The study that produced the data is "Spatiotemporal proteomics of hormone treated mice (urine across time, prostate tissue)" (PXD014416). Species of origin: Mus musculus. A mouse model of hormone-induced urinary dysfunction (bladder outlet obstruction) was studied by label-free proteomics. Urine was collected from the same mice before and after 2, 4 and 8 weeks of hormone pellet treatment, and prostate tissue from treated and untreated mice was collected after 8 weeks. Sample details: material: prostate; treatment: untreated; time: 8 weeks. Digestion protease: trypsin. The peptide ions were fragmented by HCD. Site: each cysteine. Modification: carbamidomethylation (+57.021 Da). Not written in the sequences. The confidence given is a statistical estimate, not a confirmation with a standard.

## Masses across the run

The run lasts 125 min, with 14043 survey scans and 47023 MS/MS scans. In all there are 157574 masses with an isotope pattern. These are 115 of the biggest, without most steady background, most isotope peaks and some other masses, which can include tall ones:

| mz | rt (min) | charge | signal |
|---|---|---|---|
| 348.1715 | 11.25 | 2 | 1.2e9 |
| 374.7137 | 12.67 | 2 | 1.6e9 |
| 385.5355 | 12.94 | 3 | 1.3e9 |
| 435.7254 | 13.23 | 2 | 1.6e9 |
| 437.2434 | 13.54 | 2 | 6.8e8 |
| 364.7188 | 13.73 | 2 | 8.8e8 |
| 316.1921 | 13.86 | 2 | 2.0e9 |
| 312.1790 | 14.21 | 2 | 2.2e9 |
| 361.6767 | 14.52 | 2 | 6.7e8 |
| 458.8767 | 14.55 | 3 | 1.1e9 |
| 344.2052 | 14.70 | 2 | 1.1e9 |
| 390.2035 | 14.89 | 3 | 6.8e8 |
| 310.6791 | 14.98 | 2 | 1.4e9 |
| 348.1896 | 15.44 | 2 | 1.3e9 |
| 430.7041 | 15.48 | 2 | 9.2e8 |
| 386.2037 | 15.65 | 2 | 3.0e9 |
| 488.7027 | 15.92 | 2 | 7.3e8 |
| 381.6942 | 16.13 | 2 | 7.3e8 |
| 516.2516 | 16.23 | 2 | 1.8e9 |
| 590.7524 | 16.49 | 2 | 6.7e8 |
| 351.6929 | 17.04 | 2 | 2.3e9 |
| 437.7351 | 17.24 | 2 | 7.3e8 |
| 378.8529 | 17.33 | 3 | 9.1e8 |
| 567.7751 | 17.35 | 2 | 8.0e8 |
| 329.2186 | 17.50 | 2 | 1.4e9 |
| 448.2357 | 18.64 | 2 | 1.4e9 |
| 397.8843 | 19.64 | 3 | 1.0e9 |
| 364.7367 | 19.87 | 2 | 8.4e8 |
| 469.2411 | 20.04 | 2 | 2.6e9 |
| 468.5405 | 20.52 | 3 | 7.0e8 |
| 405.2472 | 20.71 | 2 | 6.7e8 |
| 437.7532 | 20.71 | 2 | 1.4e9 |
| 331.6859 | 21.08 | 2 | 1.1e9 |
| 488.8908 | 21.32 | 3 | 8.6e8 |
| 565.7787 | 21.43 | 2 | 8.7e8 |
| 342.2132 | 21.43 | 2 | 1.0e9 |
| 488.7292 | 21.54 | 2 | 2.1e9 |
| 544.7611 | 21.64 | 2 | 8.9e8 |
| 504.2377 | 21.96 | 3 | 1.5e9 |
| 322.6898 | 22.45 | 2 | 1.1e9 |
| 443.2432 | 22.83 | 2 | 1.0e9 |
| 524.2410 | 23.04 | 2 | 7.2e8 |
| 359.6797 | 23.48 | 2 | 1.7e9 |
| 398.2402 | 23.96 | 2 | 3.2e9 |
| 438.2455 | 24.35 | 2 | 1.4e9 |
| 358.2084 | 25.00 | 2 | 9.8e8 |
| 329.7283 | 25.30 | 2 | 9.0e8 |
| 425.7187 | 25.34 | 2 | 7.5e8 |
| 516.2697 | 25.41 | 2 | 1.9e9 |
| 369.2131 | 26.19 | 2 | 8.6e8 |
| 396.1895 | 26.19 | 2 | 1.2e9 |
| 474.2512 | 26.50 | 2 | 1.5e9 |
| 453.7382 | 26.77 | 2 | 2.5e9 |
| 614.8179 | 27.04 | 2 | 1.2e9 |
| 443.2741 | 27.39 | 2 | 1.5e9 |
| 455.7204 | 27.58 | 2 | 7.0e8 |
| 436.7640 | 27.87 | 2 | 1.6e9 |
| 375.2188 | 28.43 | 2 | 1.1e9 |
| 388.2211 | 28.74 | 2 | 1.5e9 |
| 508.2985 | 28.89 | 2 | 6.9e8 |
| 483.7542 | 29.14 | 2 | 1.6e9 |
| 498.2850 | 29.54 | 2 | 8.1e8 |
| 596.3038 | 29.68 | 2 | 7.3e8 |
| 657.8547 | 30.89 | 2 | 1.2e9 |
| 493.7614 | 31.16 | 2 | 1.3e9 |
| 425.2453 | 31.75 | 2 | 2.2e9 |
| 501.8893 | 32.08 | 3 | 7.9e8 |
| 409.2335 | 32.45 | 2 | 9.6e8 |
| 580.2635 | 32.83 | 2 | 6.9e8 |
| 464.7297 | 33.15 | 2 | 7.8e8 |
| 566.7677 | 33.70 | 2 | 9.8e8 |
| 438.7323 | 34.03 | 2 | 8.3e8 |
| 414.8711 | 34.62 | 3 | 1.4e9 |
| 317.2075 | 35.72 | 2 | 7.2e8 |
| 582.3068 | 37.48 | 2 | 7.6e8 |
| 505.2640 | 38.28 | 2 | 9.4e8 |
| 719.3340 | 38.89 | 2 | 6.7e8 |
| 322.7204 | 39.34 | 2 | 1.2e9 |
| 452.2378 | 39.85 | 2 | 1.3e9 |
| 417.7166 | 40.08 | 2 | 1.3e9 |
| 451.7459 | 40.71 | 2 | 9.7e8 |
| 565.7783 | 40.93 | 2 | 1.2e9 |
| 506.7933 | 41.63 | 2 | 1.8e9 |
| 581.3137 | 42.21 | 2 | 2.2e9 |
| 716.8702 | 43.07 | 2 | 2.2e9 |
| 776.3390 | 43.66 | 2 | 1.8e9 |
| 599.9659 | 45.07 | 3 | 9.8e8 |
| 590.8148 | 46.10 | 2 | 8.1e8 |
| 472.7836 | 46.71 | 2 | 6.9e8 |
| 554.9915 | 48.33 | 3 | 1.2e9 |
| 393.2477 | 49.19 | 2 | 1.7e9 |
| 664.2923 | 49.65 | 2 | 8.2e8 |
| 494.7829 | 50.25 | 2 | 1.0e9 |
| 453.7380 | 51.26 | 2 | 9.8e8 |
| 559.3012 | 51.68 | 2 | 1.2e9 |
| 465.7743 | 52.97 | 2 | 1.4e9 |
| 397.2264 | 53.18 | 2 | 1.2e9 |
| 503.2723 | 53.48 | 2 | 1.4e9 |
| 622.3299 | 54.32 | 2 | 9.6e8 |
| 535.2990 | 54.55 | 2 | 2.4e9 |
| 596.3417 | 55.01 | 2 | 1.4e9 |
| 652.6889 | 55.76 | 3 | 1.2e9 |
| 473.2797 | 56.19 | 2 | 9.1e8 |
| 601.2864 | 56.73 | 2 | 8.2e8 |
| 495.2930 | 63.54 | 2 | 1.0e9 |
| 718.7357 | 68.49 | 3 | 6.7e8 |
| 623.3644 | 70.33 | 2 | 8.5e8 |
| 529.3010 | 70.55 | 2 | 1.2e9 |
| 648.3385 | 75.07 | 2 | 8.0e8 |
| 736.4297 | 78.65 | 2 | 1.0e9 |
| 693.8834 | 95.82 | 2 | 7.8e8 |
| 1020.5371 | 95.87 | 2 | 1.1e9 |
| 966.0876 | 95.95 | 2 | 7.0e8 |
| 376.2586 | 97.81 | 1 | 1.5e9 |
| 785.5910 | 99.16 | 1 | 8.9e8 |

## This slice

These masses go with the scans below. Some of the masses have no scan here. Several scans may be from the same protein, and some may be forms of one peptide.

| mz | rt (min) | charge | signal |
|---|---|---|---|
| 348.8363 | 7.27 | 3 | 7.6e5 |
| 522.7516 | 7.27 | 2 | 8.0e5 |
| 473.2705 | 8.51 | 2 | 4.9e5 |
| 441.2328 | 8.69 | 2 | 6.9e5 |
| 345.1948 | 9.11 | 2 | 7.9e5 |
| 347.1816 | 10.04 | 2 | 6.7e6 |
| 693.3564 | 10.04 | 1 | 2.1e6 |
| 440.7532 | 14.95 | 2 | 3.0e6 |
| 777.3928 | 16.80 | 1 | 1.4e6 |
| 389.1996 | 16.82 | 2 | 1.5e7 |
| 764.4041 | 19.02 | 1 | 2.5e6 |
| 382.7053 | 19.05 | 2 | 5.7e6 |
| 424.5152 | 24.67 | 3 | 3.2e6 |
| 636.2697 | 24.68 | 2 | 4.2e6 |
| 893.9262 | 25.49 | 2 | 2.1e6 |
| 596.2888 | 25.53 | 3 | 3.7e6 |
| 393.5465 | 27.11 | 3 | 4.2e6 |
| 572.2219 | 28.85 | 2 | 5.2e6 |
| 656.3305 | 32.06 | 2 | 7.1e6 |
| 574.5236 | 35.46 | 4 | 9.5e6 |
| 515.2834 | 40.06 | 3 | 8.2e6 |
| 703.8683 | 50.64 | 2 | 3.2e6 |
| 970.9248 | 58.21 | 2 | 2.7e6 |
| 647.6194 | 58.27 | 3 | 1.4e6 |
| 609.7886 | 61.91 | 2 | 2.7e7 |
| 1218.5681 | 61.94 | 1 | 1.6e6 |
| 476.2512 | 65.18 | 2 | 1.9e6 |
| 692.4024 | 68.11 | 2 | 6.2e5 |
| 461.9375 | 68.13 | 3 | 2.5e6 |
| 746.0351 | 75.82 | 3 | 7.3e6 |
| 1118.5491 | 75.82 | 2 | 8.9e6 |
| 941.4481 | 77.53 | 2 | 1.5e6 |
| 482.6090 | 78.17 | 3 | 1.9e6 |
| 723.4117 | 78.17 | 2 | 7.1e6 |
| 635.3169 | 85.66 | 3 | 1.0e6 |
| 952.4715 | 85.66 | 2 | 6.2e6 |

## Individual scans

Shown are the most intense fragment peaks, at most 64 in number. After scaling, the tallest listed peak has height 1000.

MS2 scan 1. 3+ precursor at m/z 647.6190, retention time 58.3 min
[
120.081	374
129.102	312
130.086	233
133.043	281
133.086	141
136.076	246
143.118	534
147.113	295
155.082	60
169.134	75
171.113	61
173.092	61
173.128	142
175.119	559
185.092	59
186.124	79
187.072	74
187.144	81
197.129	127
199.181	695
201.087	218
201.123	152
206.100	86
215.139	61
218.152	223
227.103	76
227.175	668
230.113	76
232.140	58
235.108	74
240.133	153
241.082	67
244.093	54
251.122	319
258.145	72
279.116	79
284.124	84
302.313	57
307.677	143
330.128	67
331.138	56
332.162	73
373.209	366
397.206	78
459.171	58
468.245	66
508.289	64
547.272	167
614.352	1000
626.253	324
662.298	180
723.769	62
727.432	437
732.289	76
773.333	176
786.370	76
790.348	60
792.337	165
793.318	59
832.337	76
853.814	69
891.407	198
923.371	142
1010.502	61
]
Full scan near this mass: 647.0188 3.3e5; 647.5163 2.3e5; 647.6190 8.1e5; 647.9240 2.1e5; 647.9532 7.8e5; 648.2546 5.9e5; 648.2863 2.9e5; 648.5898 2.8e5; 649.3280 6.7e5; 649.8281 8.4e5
Explained peaks:
120.081,imm. F
129.102,y1-H2O
130.086,y1-NH3
147.113,y1
251.122,a2
258.145,y2-H2O
279.116,b2
330.128,AEE internal
373.209,y3
459.171,AEEE internal
547.272,y5
662.298,y6
773.333,y7-NH3
891.407,y8
Top hit: MFAEEEAELTQDSSPEK
ID confidence: 90%

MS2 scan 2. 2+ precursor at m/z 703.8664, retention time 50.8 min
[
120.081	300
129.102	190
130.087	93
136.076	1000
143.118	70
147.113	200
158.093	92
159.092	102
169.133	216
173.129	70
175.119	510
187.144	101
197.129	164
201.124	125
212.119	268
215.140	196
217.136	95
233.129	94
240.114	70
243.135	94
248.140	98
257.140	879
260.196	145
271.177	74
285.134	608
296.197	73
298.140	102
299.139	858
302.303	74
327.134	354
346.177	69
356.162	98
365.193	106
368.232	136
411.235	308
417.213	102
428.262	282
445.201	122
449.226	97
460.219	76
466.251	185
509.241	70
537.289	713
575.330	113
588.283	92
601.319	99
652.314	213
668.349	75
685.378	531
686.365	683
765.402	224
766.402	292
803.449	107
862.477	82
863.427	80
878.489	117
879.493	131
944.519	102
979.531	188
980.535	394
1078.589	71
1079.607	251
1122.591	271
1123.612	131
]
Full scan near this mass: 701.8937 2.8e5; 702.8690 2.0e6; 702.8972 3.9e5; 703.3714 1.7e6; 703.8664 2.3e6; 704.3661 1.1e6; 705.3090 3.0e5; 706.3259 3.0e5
Explained peaks:
120.081,imm. F
129.102,y1-H2O
130.087,y1-NH3
136.076,imm. Y
147.113,y1
257.140,a2
260.196,y2
285.134,b2
460.219,PYAQ internal
862.477,y7
1122.591,y9
Top hit: HFPYAQQQFLK
ID confidence: 90%
Probable second peptide in the scan: YYVTIIDAPGHR (2+, m/z 702.87): y1 175.119, b2 327.134, y4 466.251, y5 537.289, y6 652.314, y7 765.402, y9 979.531

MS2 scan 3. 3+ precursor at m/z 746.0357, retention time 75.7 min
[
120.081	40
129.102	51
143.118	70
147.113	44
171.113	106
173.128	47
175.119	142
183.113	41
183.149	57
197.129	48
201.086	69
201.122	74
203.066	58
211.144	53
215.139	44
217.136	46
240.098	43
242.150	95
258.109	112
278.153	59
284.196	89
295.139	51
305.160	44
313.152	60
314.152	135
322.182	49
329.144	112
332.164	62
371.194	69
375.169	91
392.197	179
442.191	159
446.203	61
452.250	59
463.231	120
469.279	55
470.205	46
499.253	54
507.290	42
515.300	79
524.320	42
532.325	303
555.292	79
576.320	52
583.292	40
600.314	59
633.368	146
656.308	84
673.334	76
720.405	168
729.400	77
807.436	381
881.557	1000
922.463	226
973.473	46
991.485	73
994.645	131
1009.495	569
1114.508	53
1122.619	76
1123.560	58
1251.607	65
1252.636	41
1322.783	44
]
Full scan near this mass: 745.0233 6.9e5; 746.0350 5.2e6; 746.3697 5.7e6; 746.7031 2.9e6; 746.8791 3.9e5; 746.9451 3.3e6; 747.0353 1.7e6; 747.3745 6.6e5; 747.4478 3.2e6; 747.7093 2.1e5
Explained peaks:
120.081,imm. F
173.128,a2
175.119,y1
183.113,b2-H2O
183.149,PI-CO internal
201.122,b2
203.066,SD internal
211.144,PI internal
240.098,QE-H2O internal
258.109,QE internal
295.139,PSQ-H2O internal
305.160,y2-NH3
313.152,PSQ internal
314.152,b3-H2O
332.164,b3
442.191,PSQE internal
515.300,y4-NH3
532.325,y4
633.368,y5
656.308,b6-NH3
673.334,b6
720.405,y6
807.436,y7
922.463,y8
991.485,y9-H2O
1009.495,y9
Top hit: ISMINNPSQEISDSSTPIFR
ID confidence: 99%
Probable second peptide in the scan: AVAEQIPLLVQGVR (2+, m/z 746.94): b2 171.113, b3 242.150, b4 371.194, b5 499.253, y8 881.557, y9 994.645, y12 1322.783

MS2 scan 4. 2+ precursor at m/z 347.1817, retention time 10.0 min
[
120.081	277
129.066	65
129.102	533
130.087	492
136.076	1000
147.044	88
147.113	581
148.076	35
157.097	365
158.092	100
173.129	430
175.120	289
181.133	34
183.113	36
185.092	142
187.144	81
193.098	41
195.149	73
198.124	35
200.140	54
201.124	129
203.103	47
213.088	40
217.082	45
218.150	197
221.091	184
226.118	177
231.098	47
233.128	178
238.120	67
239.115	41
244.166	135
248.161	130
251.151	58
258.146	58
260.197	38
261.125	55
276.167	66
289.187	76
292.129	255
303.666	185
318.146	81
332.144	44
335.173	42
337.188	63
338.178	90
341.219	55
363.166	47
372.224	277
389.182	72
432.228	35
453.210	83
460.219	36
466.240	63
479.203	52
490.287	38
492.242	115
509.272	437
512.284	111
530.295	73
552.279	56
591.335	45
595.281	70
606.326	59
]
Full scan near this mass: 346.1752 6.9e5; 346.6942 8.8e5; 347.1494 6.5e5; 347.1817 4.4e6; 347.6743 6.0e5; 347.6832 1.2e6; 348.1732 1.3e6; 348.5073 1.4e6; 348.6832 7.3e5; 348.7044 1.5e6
Explained peaks:
129.066,GA internal
129.102,y1-H2O
130.087,y1-NH3
136.076,imm. Y
147.113,y1
157.097,a2
185.092,b2
193.098,YG-CO internal
200.140,y2-H2O
201.124,y2-NH3
218.150,y2
221.091,YG internal
233.128,PY-CO internal
261.125,PY internal
289.187,y3
292.129,YGA internal
303.666,y6++
318.146,PYG internal
338.178,precursor-H2O++
363.166,YGAA internal
389.182,PYGA internal
460.219,PYGAA internal
492.242,y5-NH3
509.272,y5
606.326,y6
Top hit: SPYGAAK
ID confidence: 90%

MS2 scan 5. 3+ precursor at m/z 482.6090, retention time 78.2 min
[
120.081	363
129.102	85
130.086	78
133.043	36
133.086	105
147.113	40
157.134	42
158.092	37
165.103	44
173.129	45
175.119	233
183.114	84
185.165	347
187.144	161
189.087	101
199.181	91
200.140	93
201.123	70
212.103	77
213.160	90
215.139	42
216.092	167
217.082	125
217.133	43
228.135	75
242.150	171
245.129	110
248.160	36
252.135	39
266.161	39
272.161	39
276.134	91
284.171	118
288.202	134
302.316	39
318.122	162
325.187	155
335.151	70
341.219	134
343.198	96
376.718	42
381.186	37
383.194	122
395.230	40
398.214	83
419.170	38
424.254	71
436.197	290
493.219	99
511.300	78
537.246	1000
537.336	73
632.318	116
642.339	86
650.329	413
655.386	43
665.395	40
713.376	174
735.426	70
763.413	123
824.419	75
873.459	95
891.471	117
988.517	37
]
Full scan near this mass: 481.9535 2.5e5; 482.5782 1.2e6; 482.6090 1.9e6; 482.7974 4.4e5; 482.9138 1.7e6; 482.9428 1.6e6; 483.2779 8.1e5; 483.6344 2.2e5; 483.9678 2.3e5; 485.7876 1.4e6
Explained peaks:
133.043,imm. C(cam)
158.092,y1-NH3
175.119,y1
185.165,a2
187.144,TL-CO internal
213.160,b2
215.139,TL internal
272.161,TLG internal
318.122,y2-NH3
325.187,LQT-H2O internal
335.151,y2
341.219,b3
343.198,LQT internal
419.170,y3-NH3
424.254,b4-H2O
436.197,y3
537.246,y4
537.336,b5-H2O
632.318,y5-H2O
650.329,y5
665.395,b7-H2O
763.413,y6
873.459,y8-H2O
891.471,y8
Top hit: VLQTLGALLTTCR
ID confidence: 99%
Probable second peptide in the scan: GALSEFQAMLNHK (3+, m/z 482.58): y1 147.113, b3 242.150, y2 284.171, y3 398.214, y4 511.300, y5 642.339, y6 713.376

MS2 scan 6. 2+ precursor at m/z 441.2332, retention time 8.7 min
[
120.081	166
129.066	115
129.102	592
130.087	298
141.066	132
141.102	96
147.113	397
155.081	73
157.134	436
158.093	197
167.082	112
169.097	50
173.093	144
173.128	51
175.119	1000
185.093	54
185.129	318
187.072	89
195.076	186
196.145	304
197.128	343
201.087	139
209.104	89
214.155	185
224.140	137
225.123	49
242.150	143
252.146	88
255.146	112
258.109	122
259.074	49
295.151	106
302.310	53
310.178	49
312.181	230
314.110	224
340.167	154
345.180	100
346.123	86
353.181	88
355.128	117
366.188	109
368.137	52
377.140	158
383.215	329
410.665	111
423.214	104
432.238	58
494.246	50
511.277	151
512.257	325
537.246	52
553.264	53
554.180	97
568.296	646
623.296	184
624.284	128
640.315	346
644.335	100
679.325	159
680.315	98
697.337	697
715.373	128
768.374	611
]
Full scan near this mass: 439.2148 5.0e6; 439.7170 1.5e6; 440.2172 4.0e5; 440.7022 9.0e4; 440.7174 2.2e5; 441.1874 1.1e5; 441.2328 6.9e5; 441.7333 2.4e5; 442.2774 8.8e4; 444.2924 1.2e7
Explained peaks:
158.093,y1-NH3
175.119,y1
214.155,a2
224.140,b2-H2O
225.123,b2-NH3
242.150,b2
295.151,y2-NH3
312.181,y2
353.181,b3-NH3
366.188,y3-NH3
383.215,y3
494.246,y4-H2O
512.257,y4
553.264,b5-NH3
640.315,y5
Top hit: QLQEAHR
ID confidence: 65%
Runners-up: IAEGGAAHR (confidence 25%)
More than one peptide fits the precursor and some of the fragments.

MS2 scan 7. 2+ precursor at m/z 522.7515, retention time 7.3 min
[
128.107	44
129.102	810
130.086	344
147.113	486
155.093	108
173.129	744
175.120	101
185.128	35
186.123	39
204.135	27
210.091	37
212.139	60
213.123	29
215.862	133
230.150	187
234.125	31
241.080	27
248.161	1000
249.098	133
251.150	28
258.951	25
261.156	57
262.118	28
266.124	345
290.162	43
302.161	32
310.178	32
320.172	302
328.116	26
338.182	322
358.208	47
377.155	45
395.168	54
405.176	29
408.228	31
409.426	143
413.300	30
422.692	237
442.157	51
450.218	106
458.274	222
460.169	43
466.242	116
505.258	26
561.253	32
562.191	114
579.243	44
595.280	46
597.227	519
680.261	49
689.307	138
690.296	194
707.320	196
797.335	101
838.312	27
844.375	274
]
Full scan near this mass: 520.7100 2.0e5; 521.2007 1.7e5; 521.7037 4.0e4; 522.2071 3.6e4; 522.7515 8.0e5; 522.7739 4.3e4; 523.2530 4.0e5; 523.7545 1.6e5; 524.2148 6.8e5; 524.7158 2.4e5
Explained peaks:
129.102,y1-H2O
130.086,y1-NH3
147.113,y1
173.129,a2
230.150,y2-H2O
248.161,y2
251.150,IH internal
266.124,HQ internal
320.172,b3-H2O
338.182,b3
377.155,HQE-H2O internal
395.168,HQE internal
422.692,y7++
450.218,y4
460.169,QESD internal
466.242,b4
561.253,y5-H2O
595.280,b5
689.307,y6-H2O
690.296,y6-NH3
707.320,y6
797.335,b7
844.375,y7
Top hit: SIHQESDTK
ID confidence: 99%

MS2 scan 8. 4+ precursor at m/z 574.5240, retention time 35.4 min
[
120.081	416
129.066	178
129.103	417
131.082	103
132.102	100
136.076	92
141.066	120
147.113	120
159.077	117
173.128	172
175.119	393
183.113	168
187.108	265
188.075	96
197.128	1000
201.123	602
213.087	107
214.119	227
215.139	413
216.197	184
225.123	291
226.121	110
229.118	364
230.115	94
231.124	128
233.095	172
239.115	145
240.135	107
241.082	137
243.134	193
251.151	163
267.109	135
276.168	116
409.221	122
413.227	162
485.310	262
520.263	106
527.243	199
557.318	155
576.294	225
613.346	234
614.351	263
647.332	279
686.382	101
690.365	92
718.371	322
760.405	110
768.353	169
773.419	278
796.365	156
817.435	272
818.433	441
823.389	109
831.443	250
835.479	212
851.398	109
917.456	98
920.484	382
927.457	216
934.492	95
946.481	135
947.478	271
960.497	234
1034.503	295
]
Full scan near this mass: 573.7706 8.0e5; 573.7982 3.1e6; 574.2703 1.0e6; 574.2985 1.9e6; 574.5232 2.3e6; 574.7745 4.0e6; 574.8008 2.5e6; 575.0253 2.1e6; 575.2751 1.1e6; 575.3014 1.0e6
Explained peaks:
132.102,y1
215.139,a2
225.123,b2-H2O
243.134,b2
527.243,y4
927.457,y8
Top hit: ELGTLHTEETQEGSQKHEEL
ID confidence: 60%

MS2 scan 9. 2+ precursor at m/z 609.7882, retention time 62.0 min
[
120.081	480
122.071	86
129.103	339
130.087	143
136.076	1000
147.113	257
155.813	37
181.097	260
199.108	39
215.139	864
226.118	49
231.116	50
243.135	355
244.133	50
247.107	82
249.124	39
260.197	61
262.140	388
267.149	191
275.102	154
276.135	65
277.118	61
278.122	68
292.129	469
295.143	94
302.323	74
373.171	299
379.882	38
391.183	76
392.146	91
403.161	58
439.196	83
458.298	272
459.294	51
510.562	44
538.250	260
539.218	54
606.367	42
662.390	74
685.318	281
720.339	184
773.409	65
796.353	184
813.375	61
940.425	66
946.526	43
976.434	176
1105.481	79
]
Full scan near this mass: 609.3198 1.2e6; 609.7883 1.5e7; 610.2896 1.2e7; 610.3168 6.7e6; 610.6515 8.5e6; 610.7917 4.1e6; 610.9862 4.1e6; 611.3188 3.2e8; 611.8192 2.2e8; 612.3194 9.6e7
Explained peaks:
120.081,imm. F
129.103,y1-H2O
130.087,y1-NH3
136.076,imm. Y
147.113,y1
215.139,a2
243.135,b2
244.133,y2-H2O
249.124,FE-CO internal
262.140,y2
267.149,FF-CO internal
276.135,QF internal
277.118,FE internal
292.129,YQ internal
295.143,FF internal
373.171,y3-H2O
391.183,y3
392.146,FED internal
439.196,YQF internal
538.250,y4
685.318,y5
796.353,y6-NH3
813.375,y6
976.434,y7
1105.481,y8
Top hit: IEYQFFEDK
ID confidence: 99%

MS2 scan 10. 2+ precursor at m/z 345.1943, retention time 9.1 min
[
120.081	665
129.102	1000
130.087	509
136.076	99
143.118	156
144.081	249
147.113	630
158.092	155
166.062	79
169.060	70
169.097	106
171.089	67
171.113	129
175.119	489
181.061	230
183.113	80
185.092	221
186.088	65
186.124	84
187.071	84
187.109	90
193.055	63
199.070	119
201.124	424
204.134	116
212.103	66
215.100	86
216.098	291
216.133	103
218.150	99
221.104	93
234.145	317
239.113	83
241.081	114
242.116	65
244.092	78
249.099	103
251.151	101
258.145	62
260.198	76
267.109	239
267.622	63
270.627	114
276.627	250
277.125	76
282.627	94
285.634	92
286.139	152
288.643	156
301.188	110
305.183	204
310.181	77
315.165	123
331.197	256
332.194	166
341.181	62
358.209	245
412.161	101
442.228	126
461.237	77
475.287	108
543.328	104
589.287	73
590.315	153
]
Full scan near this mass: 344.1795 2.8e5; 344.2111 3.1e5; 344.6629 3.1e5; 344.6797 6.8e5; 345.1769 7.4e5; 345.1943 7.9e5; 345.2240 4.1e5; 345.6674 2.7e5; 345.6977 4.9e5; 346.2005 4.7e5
Explained peaks:
129.102,y1-H2O
130.087,y1-NH3
147.113,y1
187.109,a2
215.100,b2
216.133,y2-H2O
234.145,y2
258.145,a3
286.139,b3
305.183,y3
475.287,y5
590.315,y6
Top hit: VDAVASK
ID confidence: 99%

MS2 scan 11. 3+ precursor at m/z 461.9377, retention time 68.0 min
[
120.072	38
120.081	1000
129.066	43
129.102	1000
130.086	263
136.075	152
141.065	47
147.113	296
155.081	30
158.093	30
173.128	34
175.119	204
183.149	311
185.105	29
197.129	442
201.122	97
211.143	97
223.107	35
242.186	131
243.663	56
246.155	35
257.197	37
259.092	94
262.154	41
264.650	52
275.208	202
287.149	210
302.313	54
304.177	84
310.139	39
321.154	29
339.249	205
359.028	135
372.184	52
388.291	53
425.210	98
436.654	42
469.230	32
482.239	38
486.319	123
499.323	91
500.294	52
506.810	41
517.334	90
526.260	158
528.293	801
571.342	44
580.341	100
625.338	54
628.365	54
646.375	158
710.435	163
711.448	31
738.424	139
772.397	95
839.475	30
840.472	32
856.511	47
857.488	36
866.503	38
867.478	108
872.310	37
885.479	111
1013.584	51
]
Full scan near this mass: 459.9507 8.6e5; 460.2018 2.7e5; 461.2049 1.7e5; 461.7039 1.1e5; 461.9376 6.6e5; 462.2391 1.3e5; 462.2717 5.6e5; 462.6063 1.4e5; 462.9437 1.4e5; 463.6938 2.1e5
Explained peaks:
120.081,imm. F
129.102,y1-H2O
130.086,y1-NH3
147.113,y1
183.149,PI-CO internal
197.129,a2
211.143,PI internal
242.186,LK internal
257.197,y2-H2O
259.092,EE internal
264.650,b4++
275.208,y2
304.177,FR internal
388.291,y3
469.230,PIEE internal
499.323,y4-H2O
500.294,a4
506.810,y8++
517.334,y4
528.293,b4
571.342,y9-H2O++
580.341,y9++
625.338,b5
628.365,y5-H2O
646.375,y5
710.435,a6
738.424,b6
839.475,y7-NH3
840.472,y7-NH3 M+1
856.511,y7
867.478,b7
Top hit: [Gln->pyro-Glu]-QLFRPIEELKK
ID confidence: 99%

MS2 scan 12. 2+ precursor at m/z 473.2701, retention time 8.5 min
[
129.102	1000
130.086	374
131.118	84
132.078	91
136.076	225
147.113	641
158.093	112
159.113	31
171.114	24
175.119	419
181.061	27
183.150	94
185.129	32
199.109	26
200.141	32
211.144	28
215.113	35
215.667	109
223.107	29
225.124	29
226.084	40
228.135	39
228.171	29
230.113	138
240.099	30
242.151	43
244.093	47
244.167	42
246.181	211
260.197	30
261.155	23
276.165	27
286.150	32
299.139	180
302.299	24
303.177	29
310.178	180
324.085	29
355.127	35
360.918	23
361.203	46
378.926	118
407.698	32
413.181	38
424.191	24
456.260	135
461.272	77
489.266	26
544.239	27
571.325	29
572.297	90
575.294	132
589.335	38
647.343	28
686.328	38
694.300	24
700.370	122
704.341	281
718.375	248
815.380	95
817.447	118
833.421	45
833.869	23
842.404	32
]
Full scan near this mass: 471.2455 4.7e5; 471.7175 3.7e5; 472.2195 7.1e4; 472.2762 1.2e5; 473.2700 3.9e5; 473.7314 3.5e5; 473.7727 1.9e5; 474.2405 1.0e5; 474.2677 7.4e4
Explained peaks:
129.102,y1-H2O
130.086,y1-NH3
147.113,y1
211.144,b2-NH3
228.171,b2
246.181,y2
361.203,y3
489.266,y4
700.370,b6
718.375,y6
817.447,y7
Top hit: KVTQQDVK
ID confidence: 99%

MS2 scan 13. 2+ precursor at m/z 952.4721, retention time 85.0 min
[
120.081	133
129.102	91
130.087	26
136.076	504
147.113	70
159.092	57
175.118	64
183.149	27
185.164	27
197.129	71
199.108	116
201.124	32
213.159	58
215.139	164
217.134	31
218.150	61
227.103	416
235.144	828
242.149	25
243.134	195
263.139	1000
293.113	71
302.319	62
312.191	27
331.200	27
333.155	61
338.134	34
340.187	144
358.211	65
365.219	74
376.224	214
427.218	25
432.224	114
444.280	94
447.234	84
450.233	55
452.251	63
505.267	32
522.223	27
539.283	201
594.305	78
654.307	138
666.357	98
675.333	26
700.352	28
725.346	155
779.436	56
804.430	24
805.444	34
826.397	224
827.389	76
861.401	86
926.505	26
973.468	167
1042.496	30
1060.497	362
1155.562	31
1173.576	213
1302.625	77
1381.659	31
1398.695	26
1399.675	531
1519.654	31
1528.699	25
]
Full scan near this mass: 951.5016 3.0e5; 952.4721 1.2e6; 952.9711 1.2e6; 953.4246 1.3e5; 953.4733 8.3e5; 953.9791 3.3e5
Explained peaks:
120.081,imm. F
129.102,y1-H2O
130.087,y1-NH3
136.076,imm. Y
147.113,y1
185.164,VL-CO internal
199.108,EP-CO internal
201.124,y2-NH3
213.159,VL internal
215.139,LE-CO internal
218.150,y2
227.103,EP internal
235.144,a2
243.134,LE internal
263.139,b2
340.187,LEP internal
358.211,b3-H2O
365.219,y3
376.224,b3
427.218,PEIS internal
452.251,y4
505.267,b4
539.283,y5
654.307,y6
675.333,PEISFT internal
725.346,y7
826.397,y8
973.468,y9
1060.497,y10
1155.562,y11-H2O
1173.576,y11
1302.625,y12
1381.659,y13-H2O
1399.675,y13
Top hit: YVLEPEISFTADSSFAK
ID confidence: 99%

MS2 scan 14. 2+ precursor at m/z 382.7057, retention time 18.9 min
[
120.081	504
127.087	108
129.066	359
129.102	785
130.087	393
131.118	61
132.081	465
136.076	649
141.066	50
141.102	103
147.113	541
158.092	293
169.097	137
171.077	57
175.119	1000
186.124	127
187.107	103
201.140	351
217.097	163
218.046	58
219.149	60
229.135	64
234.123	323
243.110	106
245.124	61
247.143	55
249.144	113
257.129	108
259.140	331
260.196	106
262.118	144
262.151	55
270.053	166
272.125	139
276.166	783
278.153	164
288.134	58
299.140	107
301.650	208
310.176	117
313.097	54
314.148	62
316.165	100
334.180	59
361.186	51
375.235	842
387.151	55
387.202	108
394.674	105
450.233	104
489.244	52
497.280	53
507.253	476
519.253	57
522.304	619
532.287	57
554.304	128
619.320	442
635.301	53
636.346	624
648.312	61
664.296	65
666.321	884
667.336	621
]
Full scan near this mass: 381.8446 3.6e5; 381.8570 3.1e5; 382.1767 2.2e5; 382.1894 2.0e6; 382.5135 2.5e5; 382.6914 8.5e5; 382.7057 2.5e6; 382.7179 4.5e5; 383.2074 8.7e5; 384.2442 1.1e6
Explained peaks:
120.081,imm. F
129.066,b2
158.092,y1-NH3
175.119,y1
243.110,b3
259.140,y2-NH3
276.166,y2
361.186,NFV internal
375.235,y3
489.244,b5
522.304,y4
619.320,y5-NH3
636.346,y5
Top hit: GANFVTR
ID confidence: 99%

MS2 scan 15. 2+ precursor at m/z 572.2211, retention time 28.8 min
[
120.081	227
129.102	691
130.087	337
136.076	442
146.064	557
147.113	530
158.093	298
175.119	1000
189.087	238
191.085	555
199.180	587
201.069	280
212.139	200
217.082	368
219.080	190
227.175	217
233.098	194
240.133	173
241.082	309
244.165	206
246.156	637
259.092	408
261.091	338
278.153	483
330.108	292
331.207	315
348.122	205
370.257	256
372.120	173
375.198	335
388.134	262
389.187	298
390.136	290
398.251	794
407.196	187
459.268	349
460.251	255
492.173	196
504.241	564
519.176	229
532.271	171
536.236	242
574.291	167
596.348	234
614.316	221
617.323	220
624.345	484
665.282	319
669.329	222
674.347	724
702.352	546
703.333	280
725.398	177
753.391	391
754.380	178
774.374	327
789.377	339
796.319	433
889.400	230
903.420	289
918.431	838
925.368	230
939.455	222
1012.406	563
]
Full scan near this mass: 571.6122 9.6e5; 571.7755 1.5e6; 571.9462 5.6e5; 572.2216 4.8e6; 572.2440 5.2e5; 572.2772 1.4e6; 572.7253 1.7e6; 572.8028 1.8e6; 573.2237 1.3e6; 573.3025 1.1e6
Explained peaks:
129.102,y1-H2O
130.087,y1-NH3
147.113,y1
191.085,a2
201.069,b2-H2O
219.080,b2
278.153,y2
330.108,b3-H2O
348.122,b3
372.120,EME-H2O internal
388.134,EEE internal
389.187,y3-H2O
390.136,EME internal
407.196,y3
519.176,EMEE internal
536.236,y4
665.282,y5
796.319,y6
925.368,y7
1012.406,y8
Top hit: MSEMEEEMK
ID confidence: 99%

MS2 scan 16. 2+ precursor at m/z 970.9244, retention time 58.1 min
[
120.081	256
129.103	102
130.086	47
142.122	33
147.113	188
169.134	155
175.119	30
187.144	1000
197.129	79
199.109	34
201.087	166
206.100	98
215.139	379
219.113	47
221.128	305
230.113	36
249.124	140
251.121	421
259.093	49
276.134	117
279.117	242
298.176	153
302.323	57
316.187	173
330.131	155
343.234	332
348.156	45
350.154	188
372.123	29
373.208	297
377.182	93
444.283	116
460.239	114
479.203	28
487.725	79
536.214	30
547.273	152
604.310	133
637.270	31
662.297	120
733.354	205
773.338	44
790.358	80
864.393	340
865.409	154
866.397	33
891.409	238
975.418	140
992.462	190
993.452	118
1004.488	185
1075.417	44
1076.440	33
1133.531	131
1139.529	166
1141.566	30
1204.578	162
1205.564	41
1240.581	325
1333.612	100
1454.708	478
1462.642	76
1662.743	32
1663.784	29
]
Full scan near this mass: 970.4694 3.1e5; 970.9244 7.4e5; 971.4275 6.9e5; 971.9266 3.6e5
Same neutral mass as scan 1, in a different charge state and at about the same time. Shared peaks include scan 1's b2, y1, y3, y5, y6 and y8.
Explained peaks:
120.081,imm. F
129.103,y1-H2O
130.086,y1-NH3
147.113,y1
251.121,a2
279.117,b2
330.131,AEE internal
348.156,FAE internal
350.154,b3
373.208,y3
460.239,y4
479.203,b4
547.273,y5
662.297,y6
773.338,y7-NH3
790.358,y7
891.409,y8
1004.488,y9
1133.531,y10
1204.578,y11
1333.612,y12
1462.642,y13
1662.743,y15
Top hit: MFAEEEAELTQDSSPEK
ID confidence: 99%

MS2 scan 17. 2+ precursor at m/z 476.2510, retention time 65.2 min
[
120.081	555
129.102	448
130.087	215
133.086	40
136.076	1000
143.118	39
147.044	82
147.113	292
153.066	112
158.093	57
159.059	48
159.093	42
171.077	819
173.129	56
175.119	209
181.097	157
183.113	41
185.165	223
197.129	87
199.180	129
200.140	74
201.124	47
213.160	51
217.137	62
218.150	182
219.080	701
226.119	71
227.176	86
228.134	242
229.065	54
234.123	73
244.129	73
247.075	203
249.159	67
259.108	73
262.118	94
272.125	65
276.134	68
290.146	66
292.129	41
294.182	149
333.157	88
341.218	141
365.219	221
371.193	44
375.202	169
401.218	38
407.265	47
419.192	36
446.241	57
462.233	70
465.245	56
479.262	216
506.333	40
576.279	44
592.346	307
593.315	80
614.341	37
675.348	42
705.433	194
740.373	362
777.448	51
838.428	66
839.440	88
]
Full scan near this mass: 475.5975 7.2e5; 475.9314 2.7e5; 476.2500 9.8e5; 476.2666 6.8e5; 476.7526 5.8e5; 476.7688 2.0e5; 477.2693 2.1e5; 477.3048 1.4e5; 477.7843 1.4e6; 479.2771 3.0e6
Explained peaks:
120.081,imm. F
129.102,y1-H2O
130.087,y1-NH3
147.113,y1
200.140,y2-H2O
201.124,y2-NH3
218.150,y2
219.080,a2
229.065,b2-H2O
247.075,b2
333.157,NFA internal
341.218,ILN internal
365.219,y3
375.202,LNF internal
446.241,LNFA internal
462.233,y4-NH3
479.262,y4
592.346,y5
705.433,y6
Top hit: DMILNFAK
ID confidence: 99%

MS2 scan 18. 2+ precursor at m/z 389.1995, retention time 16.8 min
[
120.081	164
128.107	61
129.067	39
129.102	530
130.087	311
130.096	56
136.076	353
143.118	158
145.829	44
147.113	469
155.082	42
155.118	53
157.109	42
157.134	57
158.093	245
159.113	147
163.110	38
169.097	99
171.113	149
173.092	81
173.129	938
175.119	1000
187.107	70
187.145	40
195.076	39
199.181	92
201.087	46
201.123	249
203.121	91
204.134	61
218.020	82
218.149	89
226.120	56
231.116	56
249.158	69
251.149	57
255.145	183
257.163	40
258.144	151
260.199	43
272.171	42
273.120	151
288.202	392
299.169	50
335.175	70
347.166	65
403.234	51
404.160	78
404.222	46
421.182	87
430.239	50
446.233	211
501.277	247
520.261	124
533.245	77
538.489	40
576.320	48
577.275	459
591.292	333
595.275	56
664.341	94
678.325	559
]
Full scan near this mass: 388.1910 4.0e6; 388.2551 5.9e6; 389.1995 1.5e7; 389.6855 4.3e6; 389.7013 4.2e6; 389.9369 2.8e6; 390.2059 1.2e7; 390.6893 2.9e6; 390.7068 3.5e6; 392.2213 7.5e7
Explained peaks:
157.109,y1-H2O
158.093,y1-NH3
159.113,a2
169.097,b2-H2O
175.119,y1
187.107,b2
258.144,b3
273.120,y2-NH3
404.160,y3-NH3
421.182,y3
520.261,y4
591.292,y5
678.325,y6
Top hit: VSAVMDR
ID confidence: 98%

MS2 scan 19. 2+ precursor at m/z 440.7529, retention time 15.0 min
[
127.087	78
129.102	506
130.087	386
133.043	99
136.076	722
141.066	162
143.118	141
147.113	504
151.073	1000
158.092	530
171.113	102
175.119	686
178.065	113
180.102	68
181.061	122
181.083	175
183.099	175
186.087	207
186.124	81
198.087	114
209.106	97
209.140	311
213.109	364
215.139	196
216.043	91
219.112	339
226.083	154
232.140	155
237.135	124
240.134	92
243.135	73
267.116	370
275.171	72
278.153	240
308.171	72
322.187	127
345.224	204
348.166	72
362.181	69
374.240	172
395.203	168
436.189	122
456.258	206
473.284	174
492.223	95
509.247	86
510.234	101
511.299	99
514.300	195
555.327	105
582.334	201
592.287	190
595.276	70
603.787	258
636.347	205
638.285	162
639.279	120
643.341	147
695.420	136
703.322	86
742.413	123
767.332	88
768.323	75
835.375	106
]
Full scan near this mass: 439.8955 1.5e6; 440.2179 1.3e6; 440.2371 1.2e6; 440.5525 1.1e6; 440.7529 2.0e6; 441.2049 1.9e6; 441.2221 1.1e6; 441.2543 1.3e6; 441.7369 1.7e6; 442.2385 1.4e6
Explained peaks:
129.102,y1-H2O
130.087,y1-NH3
147.113,y1
158.092,a2
186.087,b2
275.171,y3
374.240,y4
511.299,y5
582.334,y6
695.420,y7
Top hit: NALAHVGAK
ID confidence: 99%

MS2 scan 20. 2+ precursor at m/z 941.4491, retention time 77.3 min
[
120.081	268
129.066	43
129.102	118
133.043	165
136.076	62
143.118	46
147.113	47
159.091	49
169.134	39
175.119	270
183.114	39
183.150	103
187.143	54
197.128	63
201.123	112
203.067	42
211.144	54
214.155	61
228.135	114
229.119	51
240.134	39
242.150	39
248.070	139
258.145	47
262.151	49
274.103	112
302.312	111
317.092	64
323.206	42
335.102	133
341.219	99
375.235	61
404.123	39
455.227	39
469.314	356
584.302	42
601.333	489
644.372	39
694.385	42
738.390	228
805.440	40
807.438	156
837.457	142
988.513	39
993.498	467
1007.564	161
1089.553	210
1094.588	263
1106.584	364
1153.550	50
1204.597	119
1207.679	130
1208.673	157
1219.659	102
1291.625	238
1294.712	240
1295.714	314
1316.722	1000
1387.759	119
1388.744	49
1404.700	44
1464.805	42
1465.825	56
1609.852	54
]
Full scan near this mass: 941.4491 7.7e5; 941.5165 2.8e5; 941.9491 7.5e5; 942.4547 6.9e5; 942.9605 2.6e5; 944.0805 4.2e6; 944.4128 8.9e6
Explained peaks:
129.066,AG internal
133.043,a1
136.076,imm. Y
175.119,y1
183.150,PI-CO internal
201.123,EV-CO internal
211.144,PI internal
229.119,EV internal
248.070,b2
317.092,b3-H2O
335.102,b3
601.333,y11-H2O++
644.372,y6
694.385,y13++
807.438,y7
993.498,y9
1089.553,y10-NH3
1106.584,y10
1219.659,y11
1316.722,y12
1387.759,y13
Top hit: CSSCAPIIGEYAGEVLR
ID confidence: 99%

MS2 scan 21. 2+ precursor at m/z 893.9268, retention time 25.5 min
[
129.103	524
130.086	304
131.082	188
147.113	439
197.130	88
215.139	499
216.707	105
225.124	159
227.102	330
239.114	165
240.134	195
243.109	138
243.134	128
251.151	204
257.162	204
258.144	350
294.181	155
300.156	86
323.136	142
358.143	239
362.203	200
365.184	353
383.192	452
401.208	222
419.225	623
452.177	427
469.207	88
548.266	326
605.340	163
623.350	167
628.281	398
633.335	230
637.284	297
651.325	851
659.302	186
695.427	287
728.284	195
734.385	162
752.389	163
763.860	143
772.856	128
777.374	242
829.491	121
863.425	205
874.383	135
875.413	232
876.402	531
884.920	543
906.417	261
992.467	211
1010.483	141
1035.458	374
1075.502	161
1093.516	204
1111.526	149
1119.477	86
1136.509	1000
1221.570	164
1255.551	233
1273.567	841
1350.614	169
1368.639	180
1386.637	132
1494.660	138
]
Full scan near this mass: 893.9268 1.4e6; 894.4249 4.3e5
Explained peaks:
129.103,y1-H2O
130.086,y1-NH3
147.113,y1
215.139,a2
225.124,b2-H2O
239.114,HT internal
243.134,b2
251.151,LH internal
257.162,y2-H2O
258.144,y2-NH3
300.156,b3
362.203,y3
383.192,b4-H2O
401.208,b4
419.225,y4
548.266,y5
628.281,y11-H2O++
633.335,b6-H2O
637.284,y11++
659.302,y6-NH3
734.385,b7-H2O
752.389,b7
763.860,y14-H2O++
772.856,y14++
777.374,y7
863.425,b8-H2O
884.920,precursor-H2O++
906.417,y8
992.467,b9-H2O
1010.483,b9
1035.458,y9
1093.516,b10-H2O
1111.526,b10
1119.477,y10-NH3
1136.509,y10
1221.570,b11-H2O
1255.551,y11-H2O
1273.567,y11
1350.614,b12-H2O
1368.639,b12
1386.637,y12
1494.660,b14-H2O
Top hit: ELGTLHTEETQEGSQK
ID confidence: 99%

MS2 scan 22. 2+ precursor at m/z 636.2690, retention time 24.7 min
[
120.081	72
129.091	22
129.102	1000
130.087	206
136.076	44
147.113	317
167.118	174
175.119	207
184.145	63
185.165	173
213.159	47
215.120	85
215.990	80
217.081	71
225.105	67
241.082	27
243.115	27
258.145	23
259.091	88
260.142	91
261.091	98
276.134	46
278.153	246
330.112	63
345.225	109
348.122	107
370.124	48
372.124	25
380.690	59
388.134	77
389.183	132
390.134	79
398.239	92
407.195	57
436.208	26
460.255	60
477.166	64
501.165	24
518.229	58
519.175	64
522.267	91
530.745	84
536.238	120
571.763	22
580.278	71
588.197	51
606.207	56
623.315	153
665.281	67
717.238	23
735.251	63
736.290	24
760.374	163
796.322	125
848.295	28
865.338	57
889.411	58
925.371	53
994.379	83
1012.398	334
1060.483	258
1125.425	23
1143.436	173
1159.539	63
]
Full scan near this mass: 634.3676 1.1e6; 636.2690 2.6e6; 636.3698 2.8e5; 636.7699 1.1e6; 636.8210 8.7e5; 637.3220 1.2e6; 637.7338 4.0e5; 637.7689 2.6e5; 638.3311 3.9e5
Relative to scan 15, the neutral mass is about 128.10 Da heavier. Shared peaks include that scan's y1, y2, y3, y4, y5, y6, y7 and y8.
Explained peaks:
129.102,y1-H2O
130.087,y1-NH3
147.113,y1
243.115,b2-NH3
260.142,b2
278.153,y2
330.112,MSE-H2O internal
348.122,MSE internal
370.124,EEE-H2O internal
372.124,EME-H2O internal
388.134,EEE internal
389.183,y3-H2O
390.134,EME internal
407.195,y3
477.166,SEME internal
518.229,y4-H2O
519.175,EMEE internal
536.238,y4
665.281,y5
796.322,y6
865.338,b7
925.371,y7
994.379,b8
1012.398,y8
1125.425,b9
1143.436,y9
Top hit: KMSEMEEEMK
ID confidence: 99%

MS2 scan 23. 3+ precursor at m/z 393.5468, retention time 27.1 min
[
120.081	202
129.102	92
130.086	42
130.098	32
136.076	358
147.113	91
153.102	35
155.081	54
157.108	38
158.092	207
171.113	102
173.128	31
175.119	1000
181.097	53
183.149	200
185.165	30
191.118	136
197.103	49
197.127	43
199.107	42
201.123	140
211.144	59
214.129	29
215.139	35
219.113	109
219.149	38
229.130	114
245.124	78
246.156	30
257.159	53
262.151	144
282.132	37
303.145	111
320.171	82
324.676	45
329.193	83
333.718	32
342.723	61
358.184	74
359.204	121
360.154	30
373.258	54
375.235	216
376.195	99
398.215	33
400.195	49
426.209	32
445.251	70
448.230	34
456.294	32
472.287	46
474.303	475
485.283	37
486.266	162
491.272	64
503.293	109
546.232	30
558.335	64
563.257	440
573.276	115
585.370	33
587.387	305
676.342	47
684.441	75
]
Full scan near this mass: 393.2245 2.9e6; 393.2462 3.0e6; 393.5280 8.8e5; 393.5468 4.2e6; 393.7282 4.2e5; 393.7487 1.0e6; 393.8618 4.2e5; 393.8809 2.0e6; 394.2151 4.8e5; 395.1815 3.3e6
Explained peaks:
136.076,imm. Y
157.108,y1-H2O
158.092,y1-NH3
173.128,LS-CO internal
175.119,y1
201.123,LS internal
245.124,y2-NH3
262.151,y2
282.132,b4++
303.145,b2-NH3
320.171,b2
375.235,y3
400.195,RQD internal
448.230,b3
485.283,y4-H2O
486.266,y4-NH3
503.293,y4
546.232,b4-NH3
563.257,b4
676.342,b5
Top hit: YRQDLQLSR
ID confidence: 99%

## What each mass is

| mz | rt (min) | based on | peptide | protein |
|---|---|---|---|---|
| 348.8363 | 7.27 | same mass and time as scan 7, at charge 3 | SIHQESDTK | Sil1 |
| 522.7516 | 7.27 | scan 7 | SIHQESDTK | Sil1 |
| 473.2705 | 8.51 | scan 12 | KVTQQDVK | Rdx |
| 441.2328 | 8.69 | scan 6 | QLQEAHR (uncertain) | - |
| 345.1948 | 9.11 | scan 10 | VDAVASK | Chmp1a |
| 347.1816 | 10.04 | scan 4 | SPYGAAK | Gmds |
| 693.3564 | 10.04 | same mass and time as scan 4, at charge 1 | SPYGAAK | Gmds |
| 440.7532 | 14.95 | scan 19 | NALAHVGAK | Lratd2 |
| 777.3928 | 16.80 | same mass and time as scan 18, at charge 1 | VSAVMDR | Chmp1a |
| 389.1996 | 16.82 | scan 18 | VSAVMDR | Chmp1a |
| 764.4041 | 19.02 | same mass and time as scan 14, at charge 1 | GANFVTR | Gmds |
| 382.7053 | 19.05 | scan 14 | GANFVTR | Gmds |
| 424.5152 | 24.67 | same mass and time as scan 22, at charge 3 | KMSEMEEEMK | Ppp1r12b |
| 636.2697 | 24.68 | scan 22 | KMSEMEEEMK | Ppp1r12b |
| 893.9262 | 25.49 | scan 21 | ELGTLHTEETQEGSQK | Uggt1 |
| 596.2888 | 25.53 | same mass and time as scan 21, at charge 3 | ELGTLHTEETQEGSQK | Uggt1 |
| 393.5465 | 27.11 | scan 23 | YRQDLQLSR | Sil1 |
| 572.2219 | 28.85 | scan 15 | MSEMEEEMK | Ppp1r12b |
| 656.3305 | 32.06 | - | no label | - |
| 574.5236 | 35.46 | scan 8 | ELGTLHTEETQEGSQKHEEL (uncertain) | Uggt1, if the peptide is right |
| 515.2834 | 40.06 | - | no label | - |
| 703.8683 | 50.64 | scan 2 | HFPYAQQQFLK | Sil1 |
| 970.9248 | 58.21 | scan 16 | MFAEEEAELTQDSSPEK | Sil1 |
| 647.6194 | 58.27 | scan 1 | MFAEEEAELTQDSSPEK | Sil1 |
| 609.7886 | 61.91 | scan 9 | IEYQFFEDK | Uggt1 |
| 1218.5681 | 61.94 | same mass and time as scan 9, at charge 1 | IEYQFFEDK | Uggt1 |
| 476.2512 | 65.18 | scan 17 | DMILNFAK | Pfkfb2 |
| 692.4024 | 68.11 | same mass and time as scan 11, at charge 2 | [Gln->pyro-Glu]-QLFRPIEELKK | Sil1 |
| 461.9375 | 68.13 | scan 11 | [Gln->pyro-Glu]-QLFRPIEELKK | Sil1 |
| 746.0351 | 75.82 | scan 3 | ISMINNPSQEISDSSTPIFR | Uggt1 |
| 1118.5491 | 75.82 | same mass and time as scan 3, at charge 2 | ISMINNPSQEISDSSTPIFR | Uggt1 |
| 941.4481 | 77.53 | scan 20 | CSSCAPIIGEYAGEVLR | Tspan13 |
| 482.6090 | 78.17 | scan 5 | VLQTLGALLTTCR | Sil1 |
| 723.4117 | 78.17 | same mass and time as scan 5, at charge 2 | VLQTLGALLTTCR | Sil1 |
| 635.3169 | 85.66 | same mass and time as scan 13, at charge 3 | YVLEPEISFTADSSFAK | Uggt1 |
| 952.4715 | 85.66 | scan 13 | YVLEPEISFTADSSFAK | Uggt1 |

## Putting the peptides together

- Scans 1, 2, 5, 7, 11, 16 and 23: 6 peptides of Nucleotide exchange factor SIL1 (Sil1, Q9EPK6). These scans cover residues 46-54, 163-173, 303-313, 348-364, 401-413 and 416-424 of its 465 residues.
- Scans 3, 9, 13 and 21: 4 peptides of UDP-glucose:glycoprotein glucosyltransferase 1 (Uggt1, Q6P5E4). These scans cover residues 793-812, 964-972, 1039-1055 and 1532-1547 of its 1551 residues. Scan 8 may belong here too.
- Scans 4 and 14: 2 peptides of GDP-mannose 4,6 dehydratase (Gmds, Q8K0C9). These scans cover residues 177-183 and 215-221 of its 372 residues.
- Scans 10 and 18: 2 peptides of Charged multivesicular body protein 1a (Chmp1a, Q921W0). These scans cover residues 69-75 and 108-114 of its 196 residues.
- Scans 15 and 22: 2 peptides of Protein phosphatase 1 regulatory subunit 12B (Ppp1r12b, Q8BG95). These scans cover residues 939-948 of its 976 residues.